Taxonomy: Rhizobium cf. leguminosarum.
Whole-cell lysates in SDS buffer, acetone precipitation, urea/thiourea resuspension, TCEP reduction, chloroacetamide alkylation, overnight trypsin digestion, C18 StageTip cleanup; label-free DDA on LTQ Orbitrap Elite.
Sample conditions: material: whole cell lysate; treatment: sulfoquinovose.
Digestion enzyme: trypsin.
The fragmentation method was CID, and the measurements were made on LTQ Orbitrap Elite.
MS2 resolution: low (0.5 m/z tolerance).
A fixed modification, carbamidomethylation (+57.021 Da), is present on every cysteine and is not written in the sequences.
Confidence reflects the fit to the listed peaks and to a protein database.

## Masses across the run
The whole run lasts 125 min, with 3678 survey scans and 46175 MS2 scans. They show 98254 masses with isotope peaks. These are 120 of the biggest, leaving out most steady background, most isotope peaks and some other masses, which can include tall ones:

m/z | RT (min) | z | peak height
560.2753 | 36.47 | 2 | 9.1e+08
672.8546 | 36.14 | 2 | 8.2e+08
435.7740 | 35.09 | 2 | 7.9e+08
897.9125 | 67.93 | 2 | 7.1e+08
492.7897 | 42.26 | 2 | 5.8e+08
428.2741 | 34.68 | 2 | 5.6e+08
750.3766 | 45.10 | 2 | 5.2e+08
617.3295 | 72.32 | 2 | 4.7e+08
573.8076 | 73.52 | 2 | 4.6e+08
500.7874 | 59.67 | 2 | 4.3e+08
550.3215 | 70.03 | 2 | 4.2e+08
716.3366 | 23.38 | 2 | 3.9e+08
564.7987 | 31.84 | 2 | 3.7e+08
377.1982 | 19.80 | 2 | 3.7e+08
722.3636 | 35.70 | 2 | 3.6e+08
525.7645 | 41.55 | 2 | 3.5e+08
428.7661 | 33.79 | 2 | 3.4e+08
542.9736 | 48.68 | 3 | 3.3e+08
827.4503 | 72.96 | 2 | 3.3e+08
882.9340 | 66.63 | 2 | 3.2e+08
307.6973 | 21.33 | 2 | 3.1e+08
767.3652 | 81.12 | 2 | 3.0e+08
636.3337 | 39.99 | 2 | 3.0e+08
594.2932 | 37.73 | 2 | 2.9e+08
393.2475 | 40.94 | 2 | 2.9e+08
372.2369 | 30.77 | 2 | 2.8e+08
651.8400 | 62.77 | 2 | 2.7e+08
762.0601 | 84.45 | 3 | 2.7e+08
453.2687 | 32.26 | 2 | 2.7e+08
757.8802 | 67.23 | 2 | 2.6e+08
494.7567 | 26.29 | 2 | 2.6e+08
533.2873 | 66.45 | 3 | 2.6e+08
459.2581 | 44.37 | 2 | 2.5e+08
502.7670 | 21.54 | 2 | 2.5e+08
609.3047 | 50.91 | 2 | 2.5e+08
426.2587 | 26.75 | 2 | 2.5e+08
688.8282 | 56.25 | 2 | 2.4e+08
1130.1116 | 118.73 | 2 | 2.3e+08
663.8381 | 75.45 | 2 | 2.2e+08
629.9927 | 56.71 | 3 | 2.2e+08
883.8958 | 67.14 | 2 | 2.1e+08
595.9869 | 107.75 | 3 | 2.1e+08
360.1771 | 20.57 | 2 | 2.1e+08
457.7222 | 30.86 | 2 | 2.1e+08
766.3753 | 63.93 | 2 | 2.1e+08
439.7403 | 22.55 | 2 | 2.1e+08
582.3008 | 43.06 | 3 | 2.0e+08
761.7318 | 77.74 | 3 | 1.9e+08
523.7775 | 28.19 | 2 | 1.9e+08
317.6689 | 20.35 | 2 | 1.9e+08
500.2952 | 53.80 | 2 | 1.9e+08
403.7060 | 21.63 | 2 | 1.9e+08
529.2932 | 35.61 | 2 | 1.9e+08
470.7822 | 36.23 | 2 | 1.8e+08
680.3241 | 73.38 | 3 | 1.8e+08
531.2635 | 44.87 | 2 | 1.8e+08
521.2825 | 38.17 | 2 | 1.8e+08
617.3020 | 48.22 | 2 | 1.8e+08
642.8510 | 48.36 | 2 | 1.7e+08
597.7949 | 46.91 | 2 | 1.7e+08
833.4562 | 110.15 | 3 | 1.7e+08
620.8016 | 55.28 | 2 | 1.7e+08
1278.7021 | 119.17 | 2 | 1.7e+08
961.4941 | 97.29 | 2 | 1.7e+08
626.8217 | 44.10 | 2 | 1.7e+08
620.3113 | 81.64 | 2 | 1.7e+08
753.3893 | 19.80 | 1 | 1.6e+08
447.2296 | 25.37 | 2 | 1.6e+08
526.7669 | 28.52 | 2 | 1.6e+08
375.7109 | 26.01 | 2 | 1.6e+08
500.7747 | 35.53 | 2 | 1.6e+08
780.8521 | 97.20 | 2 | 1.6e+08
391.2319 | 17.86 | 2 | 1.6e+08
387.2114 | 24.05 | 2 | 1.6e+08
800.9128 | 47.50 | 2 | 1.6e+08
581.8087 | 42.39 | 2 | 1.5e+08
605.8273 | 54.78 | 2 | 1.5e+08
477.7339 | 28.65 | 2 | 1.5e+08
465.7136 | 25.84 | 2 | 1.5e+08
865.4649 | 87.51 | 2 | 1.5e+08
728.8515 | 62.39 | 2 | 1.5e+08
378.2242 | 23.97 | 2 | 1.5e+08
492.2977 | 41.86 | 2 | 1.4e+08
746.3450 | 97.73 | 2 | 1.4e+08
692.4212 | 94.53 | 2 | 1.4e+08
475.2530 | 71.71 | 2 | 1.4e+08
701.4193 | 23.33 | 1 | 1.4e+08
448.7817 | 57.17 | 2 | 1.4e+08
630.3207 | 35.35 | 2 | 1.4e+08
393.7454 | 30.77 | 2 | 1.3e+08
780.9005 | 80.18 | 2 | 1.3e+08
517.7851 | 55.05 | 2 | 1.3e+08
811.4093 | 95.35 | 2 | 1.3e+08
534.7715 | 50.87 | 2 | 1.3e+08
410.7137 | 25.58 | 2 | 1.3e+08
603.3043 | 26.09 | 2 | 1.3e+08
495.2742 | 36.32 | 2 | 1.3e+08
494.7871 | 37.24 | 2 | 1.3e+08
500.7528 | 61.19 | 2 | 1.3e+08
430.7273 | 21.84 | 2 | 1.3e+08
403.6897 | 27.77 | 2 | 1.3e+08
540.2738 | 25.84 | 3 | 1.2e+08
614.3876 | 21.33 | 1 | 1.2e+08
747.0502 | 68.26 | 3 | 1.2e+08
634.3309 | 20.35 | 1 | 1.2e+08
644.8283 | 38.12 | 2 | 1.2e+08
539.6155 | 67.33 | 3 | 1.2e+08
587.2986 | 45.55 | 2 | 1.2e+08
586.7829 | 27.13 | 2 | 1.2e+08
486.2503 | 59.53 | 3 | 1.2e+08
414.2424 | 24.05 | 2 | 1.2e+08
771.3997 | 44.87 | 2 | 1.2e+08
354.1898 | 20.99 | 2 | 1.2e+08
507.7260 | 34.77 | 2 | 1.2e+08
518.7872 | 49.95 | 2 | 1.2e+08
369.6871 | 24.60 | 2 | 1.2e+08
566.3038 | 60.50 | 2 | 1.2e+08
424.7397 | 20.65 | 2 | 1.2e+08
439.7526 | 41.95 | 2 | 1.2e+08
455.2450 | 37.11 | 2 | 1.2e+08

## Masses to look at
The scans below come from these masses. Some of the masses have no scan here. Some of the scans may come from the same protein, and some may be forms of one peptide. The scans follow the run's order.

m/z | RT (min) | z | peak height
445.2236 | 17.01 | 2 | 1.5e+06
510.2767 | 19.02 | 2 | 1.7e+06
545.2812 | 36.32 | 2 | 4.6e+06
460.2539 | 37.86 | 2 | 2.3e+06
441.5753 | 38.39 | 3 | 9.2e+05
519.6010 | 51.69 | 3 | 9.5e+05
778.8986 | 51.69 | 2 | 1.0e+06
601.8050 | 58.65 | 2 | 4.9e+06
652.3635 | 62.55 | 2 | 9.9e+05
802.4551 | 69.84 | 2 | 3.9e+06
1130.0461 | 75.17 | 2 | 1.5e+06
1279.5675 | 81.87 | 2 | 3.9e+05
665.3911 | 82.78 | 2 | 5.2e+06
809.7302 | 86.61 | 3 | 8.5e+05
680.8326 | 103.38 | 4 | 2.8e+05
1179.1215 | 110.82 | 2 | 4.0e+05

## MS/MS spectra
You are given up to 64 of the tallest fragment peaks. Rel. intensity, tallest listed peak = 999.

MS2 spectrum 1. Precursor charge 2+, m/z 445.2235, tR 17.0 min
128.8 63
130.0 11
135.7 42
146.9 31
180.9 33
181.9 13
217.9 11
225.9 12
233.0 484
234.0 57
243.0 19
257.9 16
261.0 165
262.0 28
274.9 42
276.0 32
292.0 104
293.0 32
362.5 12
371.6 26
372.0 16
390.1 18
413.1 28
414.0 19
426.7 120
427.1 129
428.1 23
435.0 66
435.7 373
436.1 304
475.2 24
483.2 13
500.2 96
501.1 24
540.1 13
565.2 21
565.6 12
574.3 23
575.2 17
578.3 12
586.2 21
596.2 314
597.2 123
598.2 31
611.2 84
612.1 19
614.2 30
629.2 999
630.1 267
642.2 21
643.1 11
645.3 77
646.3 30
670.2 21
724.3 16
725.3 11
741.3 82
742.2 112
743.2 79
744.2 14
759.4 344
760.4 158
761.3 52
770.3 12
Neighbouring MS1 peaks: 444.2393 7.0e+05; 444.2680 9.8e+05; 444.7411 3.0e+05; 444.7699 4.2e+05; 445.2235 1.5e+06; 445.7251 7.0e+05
Explained peaks: 146.9 y1 | 413.1 y3 | 500.2 y4 | 629.2 y5 | 742.2 y6 | 371.6 y6++ | 261.0 b2 | 614.2 b5 | 743.2 b6 | 611.2 y5-H2O | 596.2 b5-H2O | 233.0 a2 | 586.2 a5 | 436.1 prec-H2O++ | 501.1 y4 M+1 | 597.2 b5-H2O M+1 | 630.1 y5 M+1 | 744.2 b6 M+1
Plausible peptides:
#1 FIESHEK (prob. 0.99)
Protein: Anthranilate synthase (HLI17_18500, A0A7Y2W6G9, Rhizobium laguerreae)

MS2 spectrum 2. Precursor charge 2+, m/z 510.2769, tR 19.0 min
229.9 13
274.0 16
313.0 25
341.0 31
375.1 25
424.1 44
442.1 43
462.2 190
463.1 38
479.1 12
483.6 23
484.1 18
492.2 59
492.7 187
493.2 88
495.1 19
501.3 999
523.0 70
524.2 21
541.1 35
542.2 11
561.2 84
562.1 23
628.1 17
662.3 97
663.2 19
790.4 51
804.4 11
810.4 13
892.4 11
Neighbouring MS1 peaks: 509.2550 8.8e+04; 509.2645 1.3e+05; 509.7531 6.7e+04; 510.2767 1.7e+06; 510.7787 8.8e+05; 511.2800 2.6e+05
Explained peaks: 375.1 y3 | 462.2 y4 | 561.2 y5 | 662.3 y6 | 790.4 y8 | 341.0 b4-NH3 | 442.1 b5-NH3 | 541.1 b6-NH3 | 501.3 prec-H2O++ | 463.1 y4 M+1 | 542.2 b6-NH3 M+1 | 562.1 y5 M+1 | 663.2 y6 M+1
Plausible peptides:
#1 QTGATVSTVR (prob. 0.99)
Protein: Anthranilate synthase (HLI17_18500, A0A7Y2W6G9, Rhizobium laguerreae)

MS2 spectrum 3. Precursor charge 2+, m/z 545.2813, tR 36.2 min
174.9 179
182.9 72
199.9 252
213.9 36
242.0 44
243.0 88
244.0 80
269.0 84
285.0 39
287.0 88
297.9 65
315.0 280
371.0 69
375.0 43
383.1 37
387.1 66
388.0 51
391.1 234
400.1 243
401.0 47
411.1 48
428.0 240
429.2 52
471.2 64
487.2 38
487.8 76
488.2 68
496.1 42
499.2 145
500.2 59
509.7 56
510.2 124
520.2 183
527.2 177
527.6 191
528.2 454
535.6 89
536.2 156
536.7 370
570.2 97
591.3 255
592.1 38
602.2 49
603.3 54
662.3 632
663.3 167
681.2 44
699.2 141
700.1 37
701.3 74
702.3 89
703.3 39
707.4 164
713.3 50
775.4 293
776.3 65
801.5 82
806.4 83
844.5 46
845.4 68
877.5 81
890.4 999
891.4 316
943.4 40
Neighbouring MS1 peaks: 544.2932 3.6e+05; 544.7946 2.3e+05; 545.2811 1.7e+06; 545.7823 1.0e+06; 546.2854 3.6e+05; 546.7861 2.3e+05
Explained peaks: 391.1 y3 | 520.2 y4 | 591.3 y5 | 662.3 y6 | 775.4 y7 | 890.4 y8 | 510.2 y9++ | 315.0 b3 | 428.0 b4 | 499.2 b5 | 570.2 b6 | 699.2 b7 | 943.4 b9 | 182.9 b2-NH3 | 411.1 b4-NH3 | 681.2 b7-H2O | 287.0 a3 | 400.1 a4 | 471.2 a5 | 536.7 prec-H2O++ | 429.2 b4 M+1 | 500.2 b5 M+1 | 592.1 y5 M+1 | 663.3 y6 M+1 | 700.1 b7 M+1 | 776.3 y7 M+1 | 891.4 y8 M+1
Plausible peptides:
#1 AQDIAAEPFK (prob. 0.99)
Protein: Anthranilate synthase (HLI17_18500, A0A7Y2W6G9, Rhizobium laguerreae)

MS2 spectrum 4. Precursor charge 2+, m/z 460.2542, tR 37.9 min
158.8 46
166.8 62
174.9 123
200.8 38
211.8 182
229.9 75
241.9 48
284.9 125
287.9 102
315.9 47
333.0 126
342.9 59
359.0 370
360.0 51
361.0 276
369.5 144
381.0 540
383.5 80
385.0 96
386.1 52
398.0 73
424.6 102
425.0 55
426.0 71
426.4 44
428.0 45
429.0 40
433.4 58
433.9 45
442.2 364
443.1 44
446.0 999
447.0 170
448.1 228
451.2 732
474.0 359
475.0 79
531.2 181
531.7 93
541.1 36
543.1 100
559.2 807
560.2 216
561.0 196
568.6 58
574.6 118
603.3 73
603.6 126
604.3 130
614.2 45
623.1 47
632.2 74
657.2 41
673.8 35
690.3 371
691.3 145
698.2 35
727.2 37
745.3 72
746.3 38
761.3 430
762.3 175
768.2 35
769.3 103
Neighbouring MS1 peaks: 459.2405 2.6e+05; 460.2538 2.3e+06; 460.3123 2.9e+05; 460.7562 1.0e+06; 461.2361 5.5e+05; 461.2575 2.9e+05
Explained peaks: 174.9 y1 | 287.9 y2 | 359.0 y3 | 446.0 y4 | 559.2 y5 | 690.3 y6 | 761.3 y7 | 381.0 y7++ | 424.6 y8++ | 158.8 b2 | 229.9 b3 | 361.0 b4 | 474.0 b5 | 632.2 b7 | 745.3 b8 | 428.0 y4-H2O | 541.1 y5-H2O | 211.8 b3-H2O | 342.9 b4-H2O | 543.1 b6-H2O | 727.2 b8-H2O | 333.0 a4 | 451.2 prec-H2O++ | 360.0 y3 M+1 | 447.0 y4 M+1 | 475.0 b5 M+1 | 560.2 y5 M+1 | 691.3 y6 M+1 | 746.3 b8 M+1 | 762.3 y7 M+1
Plausible peptides:
#1 ASAMLSAIR (prob. 0.99)
Protein: Anthranilate synthase (HLI17_18500, A0A7Y2W6G9, Rhizobium laguerreae)

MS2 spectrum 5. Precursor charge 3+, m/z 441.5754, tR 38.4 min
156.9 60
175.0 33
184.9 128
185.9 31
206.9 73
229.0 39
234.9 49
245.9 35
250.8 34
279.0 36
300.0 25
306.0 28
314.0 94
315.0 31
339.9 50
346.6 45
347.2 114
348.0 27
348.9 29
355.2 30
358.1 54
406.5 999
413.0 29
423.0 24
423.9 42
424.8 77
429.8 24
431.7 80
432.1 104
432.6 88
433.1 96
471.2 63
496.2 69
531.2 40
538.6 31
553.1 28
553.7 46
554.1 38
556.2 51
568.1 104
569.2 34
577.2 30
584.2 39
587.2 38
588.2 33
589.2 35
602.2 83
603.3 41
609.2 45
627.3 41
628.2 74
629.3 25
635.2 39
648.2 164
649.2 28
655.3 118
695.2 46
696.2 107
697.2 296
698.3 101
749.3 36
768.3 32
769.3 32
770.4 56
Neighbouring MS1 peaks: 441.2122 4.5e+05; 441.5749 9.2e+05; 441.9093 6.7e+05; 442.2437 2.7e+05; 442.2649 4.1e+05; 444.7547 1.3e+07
Explained peaks: none
Plausible peptides: unassigned

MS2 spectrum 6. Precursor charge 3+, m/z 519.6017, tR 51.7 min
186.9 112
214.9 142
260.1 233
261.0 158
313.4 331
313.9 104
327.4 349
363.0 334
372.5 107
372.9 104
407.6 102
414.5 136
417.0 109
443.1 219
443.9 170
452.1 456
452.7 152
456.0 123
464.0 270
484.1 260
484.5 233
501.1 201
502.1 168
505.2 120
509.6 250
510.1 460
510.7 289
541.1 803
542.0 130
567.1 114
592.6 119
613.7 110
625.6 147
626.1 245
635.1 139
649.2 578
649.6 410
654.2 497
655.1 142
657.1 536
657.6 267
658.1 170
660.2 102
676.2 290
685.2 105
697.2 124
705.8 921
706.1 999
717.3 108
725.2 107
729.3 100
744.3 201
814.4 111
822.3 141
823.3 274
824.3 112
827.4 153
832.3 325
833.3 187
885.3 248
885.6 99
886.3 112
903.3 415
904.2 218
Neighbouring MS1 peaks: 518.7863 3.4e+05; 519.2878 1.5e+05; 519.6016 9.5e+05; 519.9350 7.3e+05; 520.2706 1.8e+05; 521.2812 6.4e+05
Explained peaks: 260.1 y2 | 501.1 y4 | 717.3 y6 | 832.3 y7 | 903.3 y8 | 452.1 y8++ | 541.1 b5 | 654.2 b6 | 327.4 b6++ | 725.2 b7 | 363.0 b7++ | 464.0 b9++ | 592.6 b11++ | 649.2 b12++ | 706.1 b13++ | 822.3 b8-H2O | 542.0 b5 M+1 | 655.1 b6 M+1 | 833.3 y7 M+1 | 904.2 y8 M+1
Plausible peptides:
#1 RGDDPIADSEQILK (prob. 0.99)
Protein: Anthranilate synthase (HLI17_18500, A0A7Y2W6G9, Rhizobium laguerreae)

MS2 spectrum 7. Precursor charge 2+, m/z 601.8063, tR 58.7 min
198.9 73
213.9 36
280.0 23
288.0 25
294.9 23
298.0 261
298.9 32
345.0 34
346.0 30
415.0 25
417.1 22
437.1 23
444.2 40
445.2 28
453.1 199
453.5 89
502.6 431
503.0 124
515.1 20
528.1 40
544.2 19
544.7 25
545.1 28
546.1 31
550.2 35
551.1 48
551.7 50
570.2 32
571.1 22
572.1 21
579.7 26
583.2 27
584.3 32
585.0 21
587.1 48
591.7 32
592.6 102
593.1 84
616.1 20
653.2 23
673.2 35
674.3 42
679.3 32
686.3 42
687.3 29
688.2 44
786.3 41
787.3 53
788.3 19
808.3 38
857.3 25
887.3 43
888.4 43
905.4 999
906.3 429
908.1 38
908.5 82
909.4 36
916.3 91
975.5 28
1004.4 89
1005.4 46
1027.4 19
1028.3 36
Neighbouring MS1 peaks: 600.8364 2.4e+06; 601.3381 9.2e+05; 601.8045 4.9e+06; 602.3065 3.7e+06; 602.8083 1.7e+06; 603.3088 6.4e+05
Explained peaks: 437.1 y3 | 550.2 y4 | 679.3 y5 | 808.3 y6 | 905.4 y7 | 453.1 y7++ | 1004.4 y8 | 502.6 y8++ | 198.9 b2 | 298.0 b3 | 653.2 b6 | 1028.3 b9 | 887.3 y7-H2O | 280.0 b3-H2O | 592.6 prec-H2O++ | 906.3 y7 M+1 | 1005.4 y8 M+1
Plausible peptides:
#1 TPVPEEIFDR (prob. 0.99)
Protein: Anthranilate synthase (HLI17_18500, A0A7Y2W6G9, Rhizobium laguerreae)

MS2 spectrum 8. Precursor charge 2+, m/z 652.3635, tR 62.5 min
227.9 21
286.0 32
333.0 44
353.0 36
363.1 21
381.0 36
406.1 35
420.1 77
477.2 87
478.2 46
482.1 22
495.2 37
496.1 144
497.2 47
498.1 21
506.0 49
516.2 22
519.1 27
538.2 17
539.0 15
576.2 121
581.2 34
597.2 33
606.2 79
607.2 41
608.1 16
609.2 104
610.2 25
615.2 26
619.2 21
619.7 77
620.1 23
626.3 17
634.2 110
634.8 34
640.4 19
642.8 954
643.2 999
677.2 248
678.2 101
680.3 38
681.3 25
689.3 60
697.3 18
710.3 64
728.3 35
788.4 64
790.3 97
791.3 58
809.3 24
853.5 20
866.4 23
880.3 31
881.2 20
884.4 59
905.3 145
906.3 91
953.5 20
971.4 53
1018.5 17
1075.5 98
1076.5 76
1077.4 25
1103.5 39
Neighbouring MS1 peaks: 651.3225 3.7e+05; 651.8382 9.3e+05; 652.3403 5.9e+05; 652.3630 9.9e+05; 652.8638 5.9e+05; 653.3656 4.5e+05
Explained peaks: 333.0 y3 | 420.1 y4 | 519.1 y5 | 576.2 y6 | 689.3 y7 | 788.4 y8 | 1103.5 y11 | 516.2 b5 | 615.2 b6 | 728.3 b7 | 971.4 b10 | 597.2 b6-H2O | 710.3 b7-H2O | 866.4 b9-H2O | 953.5 b10-H2O | 643.2 prec-H2O++
Plausible peptides:
#1 TVSDIVLGVSSAR (prob. 0.99)
Protein: Anthranilate synthase (HLI17_18500, A0A7Y2W6G9, Rhizobium laguerreae)

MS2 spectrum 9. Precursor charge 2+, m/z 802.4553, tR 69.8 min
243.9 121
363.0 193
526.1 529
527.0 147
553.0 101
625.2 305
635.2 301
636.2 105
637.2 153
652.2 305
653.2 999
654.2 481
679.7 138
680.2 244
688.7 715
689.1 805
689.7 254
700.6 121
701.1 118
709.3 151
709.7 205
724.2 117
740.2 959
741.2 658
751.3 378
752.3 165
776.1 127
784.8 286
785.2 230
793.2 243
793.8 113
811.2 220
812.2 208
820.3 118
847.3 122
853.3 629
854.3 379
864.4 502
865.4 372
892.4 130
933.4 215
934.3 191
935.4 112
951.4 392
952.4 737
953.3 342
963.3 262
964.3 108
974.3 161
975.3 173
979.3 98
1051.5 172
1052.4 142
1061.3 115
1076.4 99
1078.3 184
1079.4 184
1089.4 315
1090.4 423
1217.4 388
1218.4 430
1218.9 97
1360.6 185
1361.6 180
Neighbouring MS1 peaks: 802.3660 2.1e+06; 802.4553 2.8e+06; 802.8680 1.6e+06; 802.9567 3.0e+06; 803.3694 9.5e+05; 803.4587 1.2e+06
Explained peaks: 243.9 y2 | 653.2 y7 | 740.2 y8 | 853.3 y9 | 952.4 y10 | 1051.5 y11 | 526.1 y11++ | 688.7 y14++ | 652.2 b6 | 751.3 b7 | 864.4 b8 | 951.4 b9 | 1360.6 b14 | 847.3 b8-NH3 | 933.4 b9-H2O | 635.2 b6-NH3 or y7-H2O | 793.2 prec-H2O++ | 654.2 y7 M+1 | 752.3 b7 M+1 | 854.3 y9 M+1 | 953.3 y10 M+1 | 1052.4 y11 M+1 | 1361.6 b14 M+1
Plausible peptides:
#1 LNPDLVVLSPGPGTPK (prob. 0.90)
Protein: Anthranilate synthase (HLI17_18500, A0A7Y2W6G9, Rhizobium laguerreae)

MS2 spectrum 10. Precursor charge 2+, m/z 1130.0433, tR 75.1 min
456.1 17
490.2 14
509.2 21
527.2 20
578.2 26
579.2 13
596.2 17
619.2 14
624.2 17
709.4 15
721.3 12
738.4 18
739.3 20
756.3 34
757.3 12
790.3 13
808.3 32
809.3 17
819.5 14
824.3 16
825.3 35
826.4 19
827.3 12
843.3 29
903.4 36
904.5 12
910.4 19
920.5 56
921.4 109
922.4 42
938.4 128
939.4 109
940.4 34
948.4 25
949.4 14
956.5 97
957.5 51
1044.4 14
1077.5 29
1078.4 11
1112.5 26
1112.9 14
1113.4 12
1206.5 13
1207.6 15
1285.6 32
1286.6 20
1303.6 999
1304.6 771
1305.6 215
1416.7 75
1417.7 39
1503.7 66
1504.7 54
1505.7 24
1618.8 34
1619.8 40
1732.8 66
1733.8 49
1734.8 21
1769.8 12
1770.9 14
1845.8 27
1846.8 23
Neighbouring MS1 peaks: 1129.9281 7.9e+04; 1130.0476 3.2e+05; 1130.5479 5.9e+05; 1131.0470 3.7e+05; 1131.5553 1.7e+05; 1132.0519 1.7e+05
Explained peaks: 948.4 y8 | 1077.5 y9 | 1303.6 y11 | 1416.7 y12 | 1503.7 y13 | 1618.8 y14 | 1732.8 y15 | 1845.8 y16 | 756.3 b8 | 843.3 b9 | 956.5 b10 | 1769.8 b17 | 1285.6 y11-H2O | 509.2 b6-H2O | 738.4 b8-H2O | 739.3 b8-NH3 | 825.3 b9-H2O | 938.4 b10-H2O | 757.3 b8 M+1 | 949.4 y8 M+1 | 957.5 b10 M+1 | 1078.4 y9 M+1 | 1304.6 y11 M+1 | 1417.7 y12 M+1 | 1504.7 y13 M+1 | 1619.8 y14 M+1 | 1733.8 y15 M+1 | 1770.9 b17 M+1 | 1846.8 y16 M+1
Plausible peptides:
#1 AGATLLNDSIPEEEEAETELK (prob. 0.99)
Protein: Anthranilate synthase (HLI17_18500, A0A7Y2W6G9, Rhizobium laguerreae)

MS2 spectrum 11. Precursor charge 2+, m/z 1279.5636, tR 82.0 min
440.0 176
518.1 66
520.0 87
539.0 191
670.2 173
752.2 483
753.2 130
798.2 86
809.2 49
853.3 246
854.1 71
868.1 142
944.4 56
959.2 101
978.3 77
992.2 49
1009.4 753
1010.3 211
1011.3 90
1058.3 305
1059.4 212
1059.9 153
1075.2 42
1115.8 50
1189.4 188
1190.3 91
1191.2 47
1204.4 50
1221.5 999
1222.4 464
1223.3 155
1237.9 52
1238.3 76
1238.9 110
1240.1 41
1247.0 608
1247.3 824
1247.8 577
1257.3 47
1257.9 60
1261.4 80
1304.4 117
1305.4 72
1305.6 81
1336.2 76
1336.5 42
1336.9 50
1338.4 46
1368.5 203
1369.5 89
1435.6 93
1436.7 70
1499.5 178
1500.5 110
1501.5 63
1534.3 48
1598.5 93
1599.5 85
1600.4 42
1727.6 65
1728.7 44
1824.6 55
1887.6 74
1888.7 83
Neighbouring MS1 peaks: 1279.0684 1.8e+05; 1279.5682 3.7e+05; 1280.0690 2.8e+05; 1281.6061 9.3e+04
Explained peaks: none
Plausible peptides: no confident match

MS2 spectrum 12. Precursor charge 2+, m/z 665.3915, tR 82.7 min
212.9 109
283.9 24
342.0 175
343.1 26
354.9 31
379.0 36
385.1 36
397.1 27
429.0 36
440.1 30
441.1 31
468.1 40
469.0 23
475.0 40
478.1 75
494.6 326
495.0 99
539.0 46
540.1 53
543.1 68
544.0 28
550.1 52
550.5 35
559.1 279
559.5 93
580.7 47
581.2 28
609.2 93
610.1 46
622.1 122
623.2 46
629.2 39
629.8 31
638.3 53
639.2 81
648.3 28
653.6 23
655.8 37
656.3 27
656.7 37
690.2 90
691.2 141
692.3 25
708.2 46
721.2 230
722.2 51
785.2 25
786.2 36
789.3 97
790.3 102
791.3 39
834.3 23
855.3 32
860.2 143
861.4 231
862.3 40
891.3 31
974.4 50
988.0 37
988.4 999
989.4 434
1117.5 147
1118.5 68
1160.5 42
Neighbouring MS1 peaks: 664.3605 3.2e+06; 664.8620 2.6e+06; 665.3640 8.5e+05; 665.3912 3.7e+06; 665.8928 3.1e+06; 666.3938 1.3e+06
Explained peaks: 475.0 y5 | 622.1 y6 | 721.2 y7 | 834.3 y8 | 891.3 y9 | 988.4 y10 | 494.6 y10++ | 1117.5 y11 | 559.1 y11++ | 212.9 b2 | 342.0 b3 | 609.2 b6 | 708.2 b7 | 855.3 b8 | 478.1 b5-H2O | 690.2 b7-H2O | 691.2 b7-NH3 | 468.1 a5 | 656.3 prec-H2O++ | 610.1 b6 M+1 | 623.2 y6 M+1 | 692.3 b7-NH3 M+1 | 722.2 y7 M+1 | 989.4 y10 M+1 | 1118.5 y11 M+1
Plausible peptides:
#1 VLEPGIVFSGLAK (prob. 0.99)
Protein: Anthranilate synthase (HLI17_18500, A0A7Y2W6G9, Rhizobium laguerreae)

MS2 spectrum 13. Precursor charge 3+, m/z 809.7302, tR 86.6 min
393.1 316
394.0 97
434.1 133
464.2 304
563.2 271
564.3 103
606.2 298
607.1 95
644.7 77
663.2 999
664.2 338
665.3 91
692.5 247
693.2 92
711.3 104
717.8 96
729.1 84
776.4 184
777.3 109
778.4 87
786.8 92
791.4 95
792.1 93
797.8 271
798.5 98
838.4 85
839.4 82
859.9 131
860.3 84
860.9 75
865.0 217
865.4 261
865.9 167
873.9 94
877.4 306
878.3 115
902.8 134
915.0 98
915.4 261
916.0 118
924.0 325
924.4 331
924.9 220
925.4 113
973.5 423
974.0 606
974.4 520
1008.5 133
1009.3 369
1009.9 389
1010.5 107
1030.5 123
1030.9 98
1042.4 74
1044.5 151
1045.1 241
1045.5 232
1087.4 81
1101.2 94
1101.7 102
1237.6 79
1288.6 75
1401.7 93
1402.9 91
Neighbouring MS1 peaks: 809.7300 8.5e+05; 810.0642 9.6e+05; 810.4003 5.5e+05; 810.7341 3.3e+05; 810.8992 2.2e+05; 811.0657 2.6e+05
Explained peaks: 434.1 y4 | 606.2 y6 | 663.2 y7 | 776.4 y8 | 877.4 y9 | 1008.5 y10 | 717.8 y14++ | 786.8 y15++ | 859.9 y16++ | 924.4 y17++ | 973.5 y18++ | 1009.3 y19++ | 1044.5 y20++ | 1101.2 y21++ | 393.1 b4-H2O | 464.2 b5-H2O | 563.2 b6-H2O | 838.4 b8-H2O | 1288.6 b12-H2O | 644.7 b12-H2O++ | 1401.7 b13-H2O | 873.9 b16-H2O++ | 394.0 b4-H2O M+1 | 564.3 b6-H2O M+1 | 607.1 y6 M+1 | 664.2 y7 M+1 | 777.3 y8 M+1 | 878.3 y9 M+1
Plausible peptides:
#1 EPIAAVQFHPESIMTLGGDAGMR (prob. 0.99)
Protein: Anthranilate synthase (HLI17_18500, A0A7Y2W6G9, Rhizobium laguerreae)

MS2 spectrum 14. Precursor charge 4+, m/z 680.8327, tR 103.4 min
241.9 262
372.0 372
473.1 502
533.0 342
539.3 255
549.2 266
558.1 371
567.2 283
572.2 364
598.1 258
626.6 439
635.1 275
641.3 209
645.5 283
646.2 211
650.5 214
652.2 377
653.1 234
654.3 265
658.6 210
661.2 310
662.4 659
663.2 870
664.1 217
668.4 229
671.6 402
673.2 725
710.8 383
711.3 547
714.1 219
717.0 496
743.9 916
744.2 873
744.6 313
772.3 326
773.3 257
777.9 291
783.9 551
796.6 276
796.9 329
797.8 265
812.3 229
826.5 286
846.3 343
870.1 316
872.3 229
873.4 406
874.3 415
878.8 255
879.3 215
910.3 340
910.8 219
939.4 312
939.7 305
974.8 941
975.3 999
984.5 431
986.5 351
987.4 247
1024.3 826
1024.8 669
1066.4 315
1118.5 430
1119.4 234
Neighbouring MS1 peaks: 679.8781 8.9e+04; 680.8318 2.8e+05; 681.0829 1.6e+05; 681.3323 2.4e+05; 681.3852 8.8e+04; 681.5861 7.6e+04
Explained peaks: 372.0 y4 | 473.1 y5 | 572.2 y6 | 673.2 y7 | 772.3 y8 | 663.2 y13++ | 878.8 y17++ | 846.3 b15++ | 939.4 b16++ | 975.3 b17++ | 650.5 b17+++ | 1024.3 b18++ | 717.0 b19+++ | 826.5 b23+++ or y9-NH3
Plausible peptides:
#1 LRDDMDAFDGFLSHAWAVTVTGAPK (prob. 0.98)
Protein: Anthranilate synthase (HLI17_18500, A0A7Y2W6G9, Rhizobium laguerreae)

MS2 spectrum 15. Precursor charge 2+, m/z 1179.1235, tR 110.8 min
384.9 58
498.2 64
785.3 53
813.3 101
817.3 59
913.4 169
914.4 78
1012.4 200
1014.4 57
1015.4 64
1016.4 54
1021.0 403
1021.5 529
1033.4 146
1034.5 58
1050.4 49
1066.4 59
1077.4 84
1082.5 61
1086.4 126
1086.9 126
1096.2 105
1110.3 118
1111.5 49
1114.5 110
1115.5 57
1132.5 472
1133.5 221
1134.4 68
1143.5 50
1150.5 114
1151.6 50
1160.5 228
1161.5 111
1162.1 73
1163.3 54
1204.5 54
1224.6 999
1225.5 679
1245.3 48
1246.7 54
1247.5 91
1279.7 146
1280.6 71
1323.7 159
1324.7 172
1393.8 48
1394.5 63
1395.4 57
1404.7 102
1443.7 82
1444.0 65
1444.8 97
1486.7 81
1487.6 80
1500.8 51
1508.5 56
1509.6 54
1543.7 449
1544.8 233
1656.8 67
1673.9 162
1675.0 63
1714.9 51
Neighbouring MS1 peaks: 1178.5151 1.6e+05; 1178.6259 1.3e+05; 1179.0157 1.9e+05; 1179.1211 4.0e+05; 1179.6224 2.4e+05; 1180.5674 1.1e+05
Explained peaks: 498.2 y4 | 913.4 y8 | 1012.4 y9 | 1224.6 y11 | 1323.7 y12 | 1486.7 y13 | 1543.7 y14 | 1656.8 y15 | 1021.5 y19++ | 1086.4 y20++ | 813.3 b8 | 1033.4 b10 | 1132.5 b11 | 1443.7 b14 | 1500.8 b15 | 1015.4 b10-H2O | 1114.5 b11-H2O | 914.4 y8 M+1 | 1034.5 b10 M+1 | 1115.5 b11-H2O M+1 | 1133.5 b11 M+1 | 1225.5 y11 M+1 | 1487.6 y13 M+1 | 1544.8 y14 M+1
Plausible peptides:
#1 LAMPETGIGYVPDVGATWLLPR as its M+1 isotope (prob. 0.99)
Protein: 3-hydroxyisobutyryl-CoA hydrolase (A4U53_18250, A0A179BVH4, Rhizobium leguminosarum)

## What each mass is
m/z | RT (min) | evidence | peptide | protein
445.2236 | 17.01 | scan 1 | FIESHEK | Anthranilate synthase (A0A7Y2W6G9)
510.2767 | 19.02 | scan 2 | QTGATVSTVR | Anthranilate synthase (A0A7Y2W6G9)
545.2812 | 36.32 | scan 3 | AQDIAAEPFK | Anthranilate synthase (A0A7Y2W6G9)
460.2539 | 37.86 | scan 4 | ASAMLSAIR | Anthranilate synthase (A0A7Y2W6G9)
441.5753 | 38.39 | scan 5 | unassigned | -
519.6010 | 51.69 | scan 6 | RGDDPIADSEQILK | Anthranilate synthase (A0A7Y2W6G9)
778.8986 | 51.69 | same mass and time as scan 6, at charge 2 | RGDDPIADSEQILK | Anthranilate synthase (A0A7Y2W6G9)
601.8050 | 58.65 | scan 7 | TPVPEEIFDR | Anthranilate synthase (A0A7Y2W6G9)
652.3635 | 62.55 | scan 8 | TVSDIVLGVSSAR | Anthranilate synthase (A0A7Y2W6G9)
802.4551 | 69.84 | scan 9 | LNPDLVVLSPGPGTPK | Anthranilate synthase (A0A7Y2W6G9)
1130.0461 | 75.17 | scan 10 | AGATLLNDSIPEEEEAETELK | Anthranilate synthase (A0A7Y2W6G9)
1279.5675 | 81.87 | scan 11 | unassigned | -
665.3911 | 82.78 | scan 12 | VLEPGIVFSGLAK | Anthranilate synthase (A0A7Y2W6G9)
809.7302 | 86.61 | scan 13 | EPIAAVQFHPESIMTLGGDAGMR | Anthranilate synthase (A0A7Y2W6G9)
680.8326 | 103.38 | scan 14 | LRDDMDAFDGFLSHAWAVTVTGAPK | Anthranilate synthase (A0A7Y2W6G9)
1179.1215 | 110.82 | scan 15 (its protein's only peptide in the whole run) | LAMPETGIGYVPDVGATWLLPR as its M+1 isotope | 3-hydroxyisobutyryl-CoA hydrolase (A0A179BVH4) (rests on one peptide)

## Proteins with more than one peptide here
- Scans 1, 2, 3, 4, 6, 7, 8, 9, 10, 12, 13 and 14: 12 peptides of Anthranilate synthase (HLI17_18500, A0A7Y2W6G9, Rhizobium laguerreae). These scans cover residues 102-114, 223-232, 335-348, 404-428, 434-440, 479-508, 550-585, 637-649 and 689-711 of its 729 residues.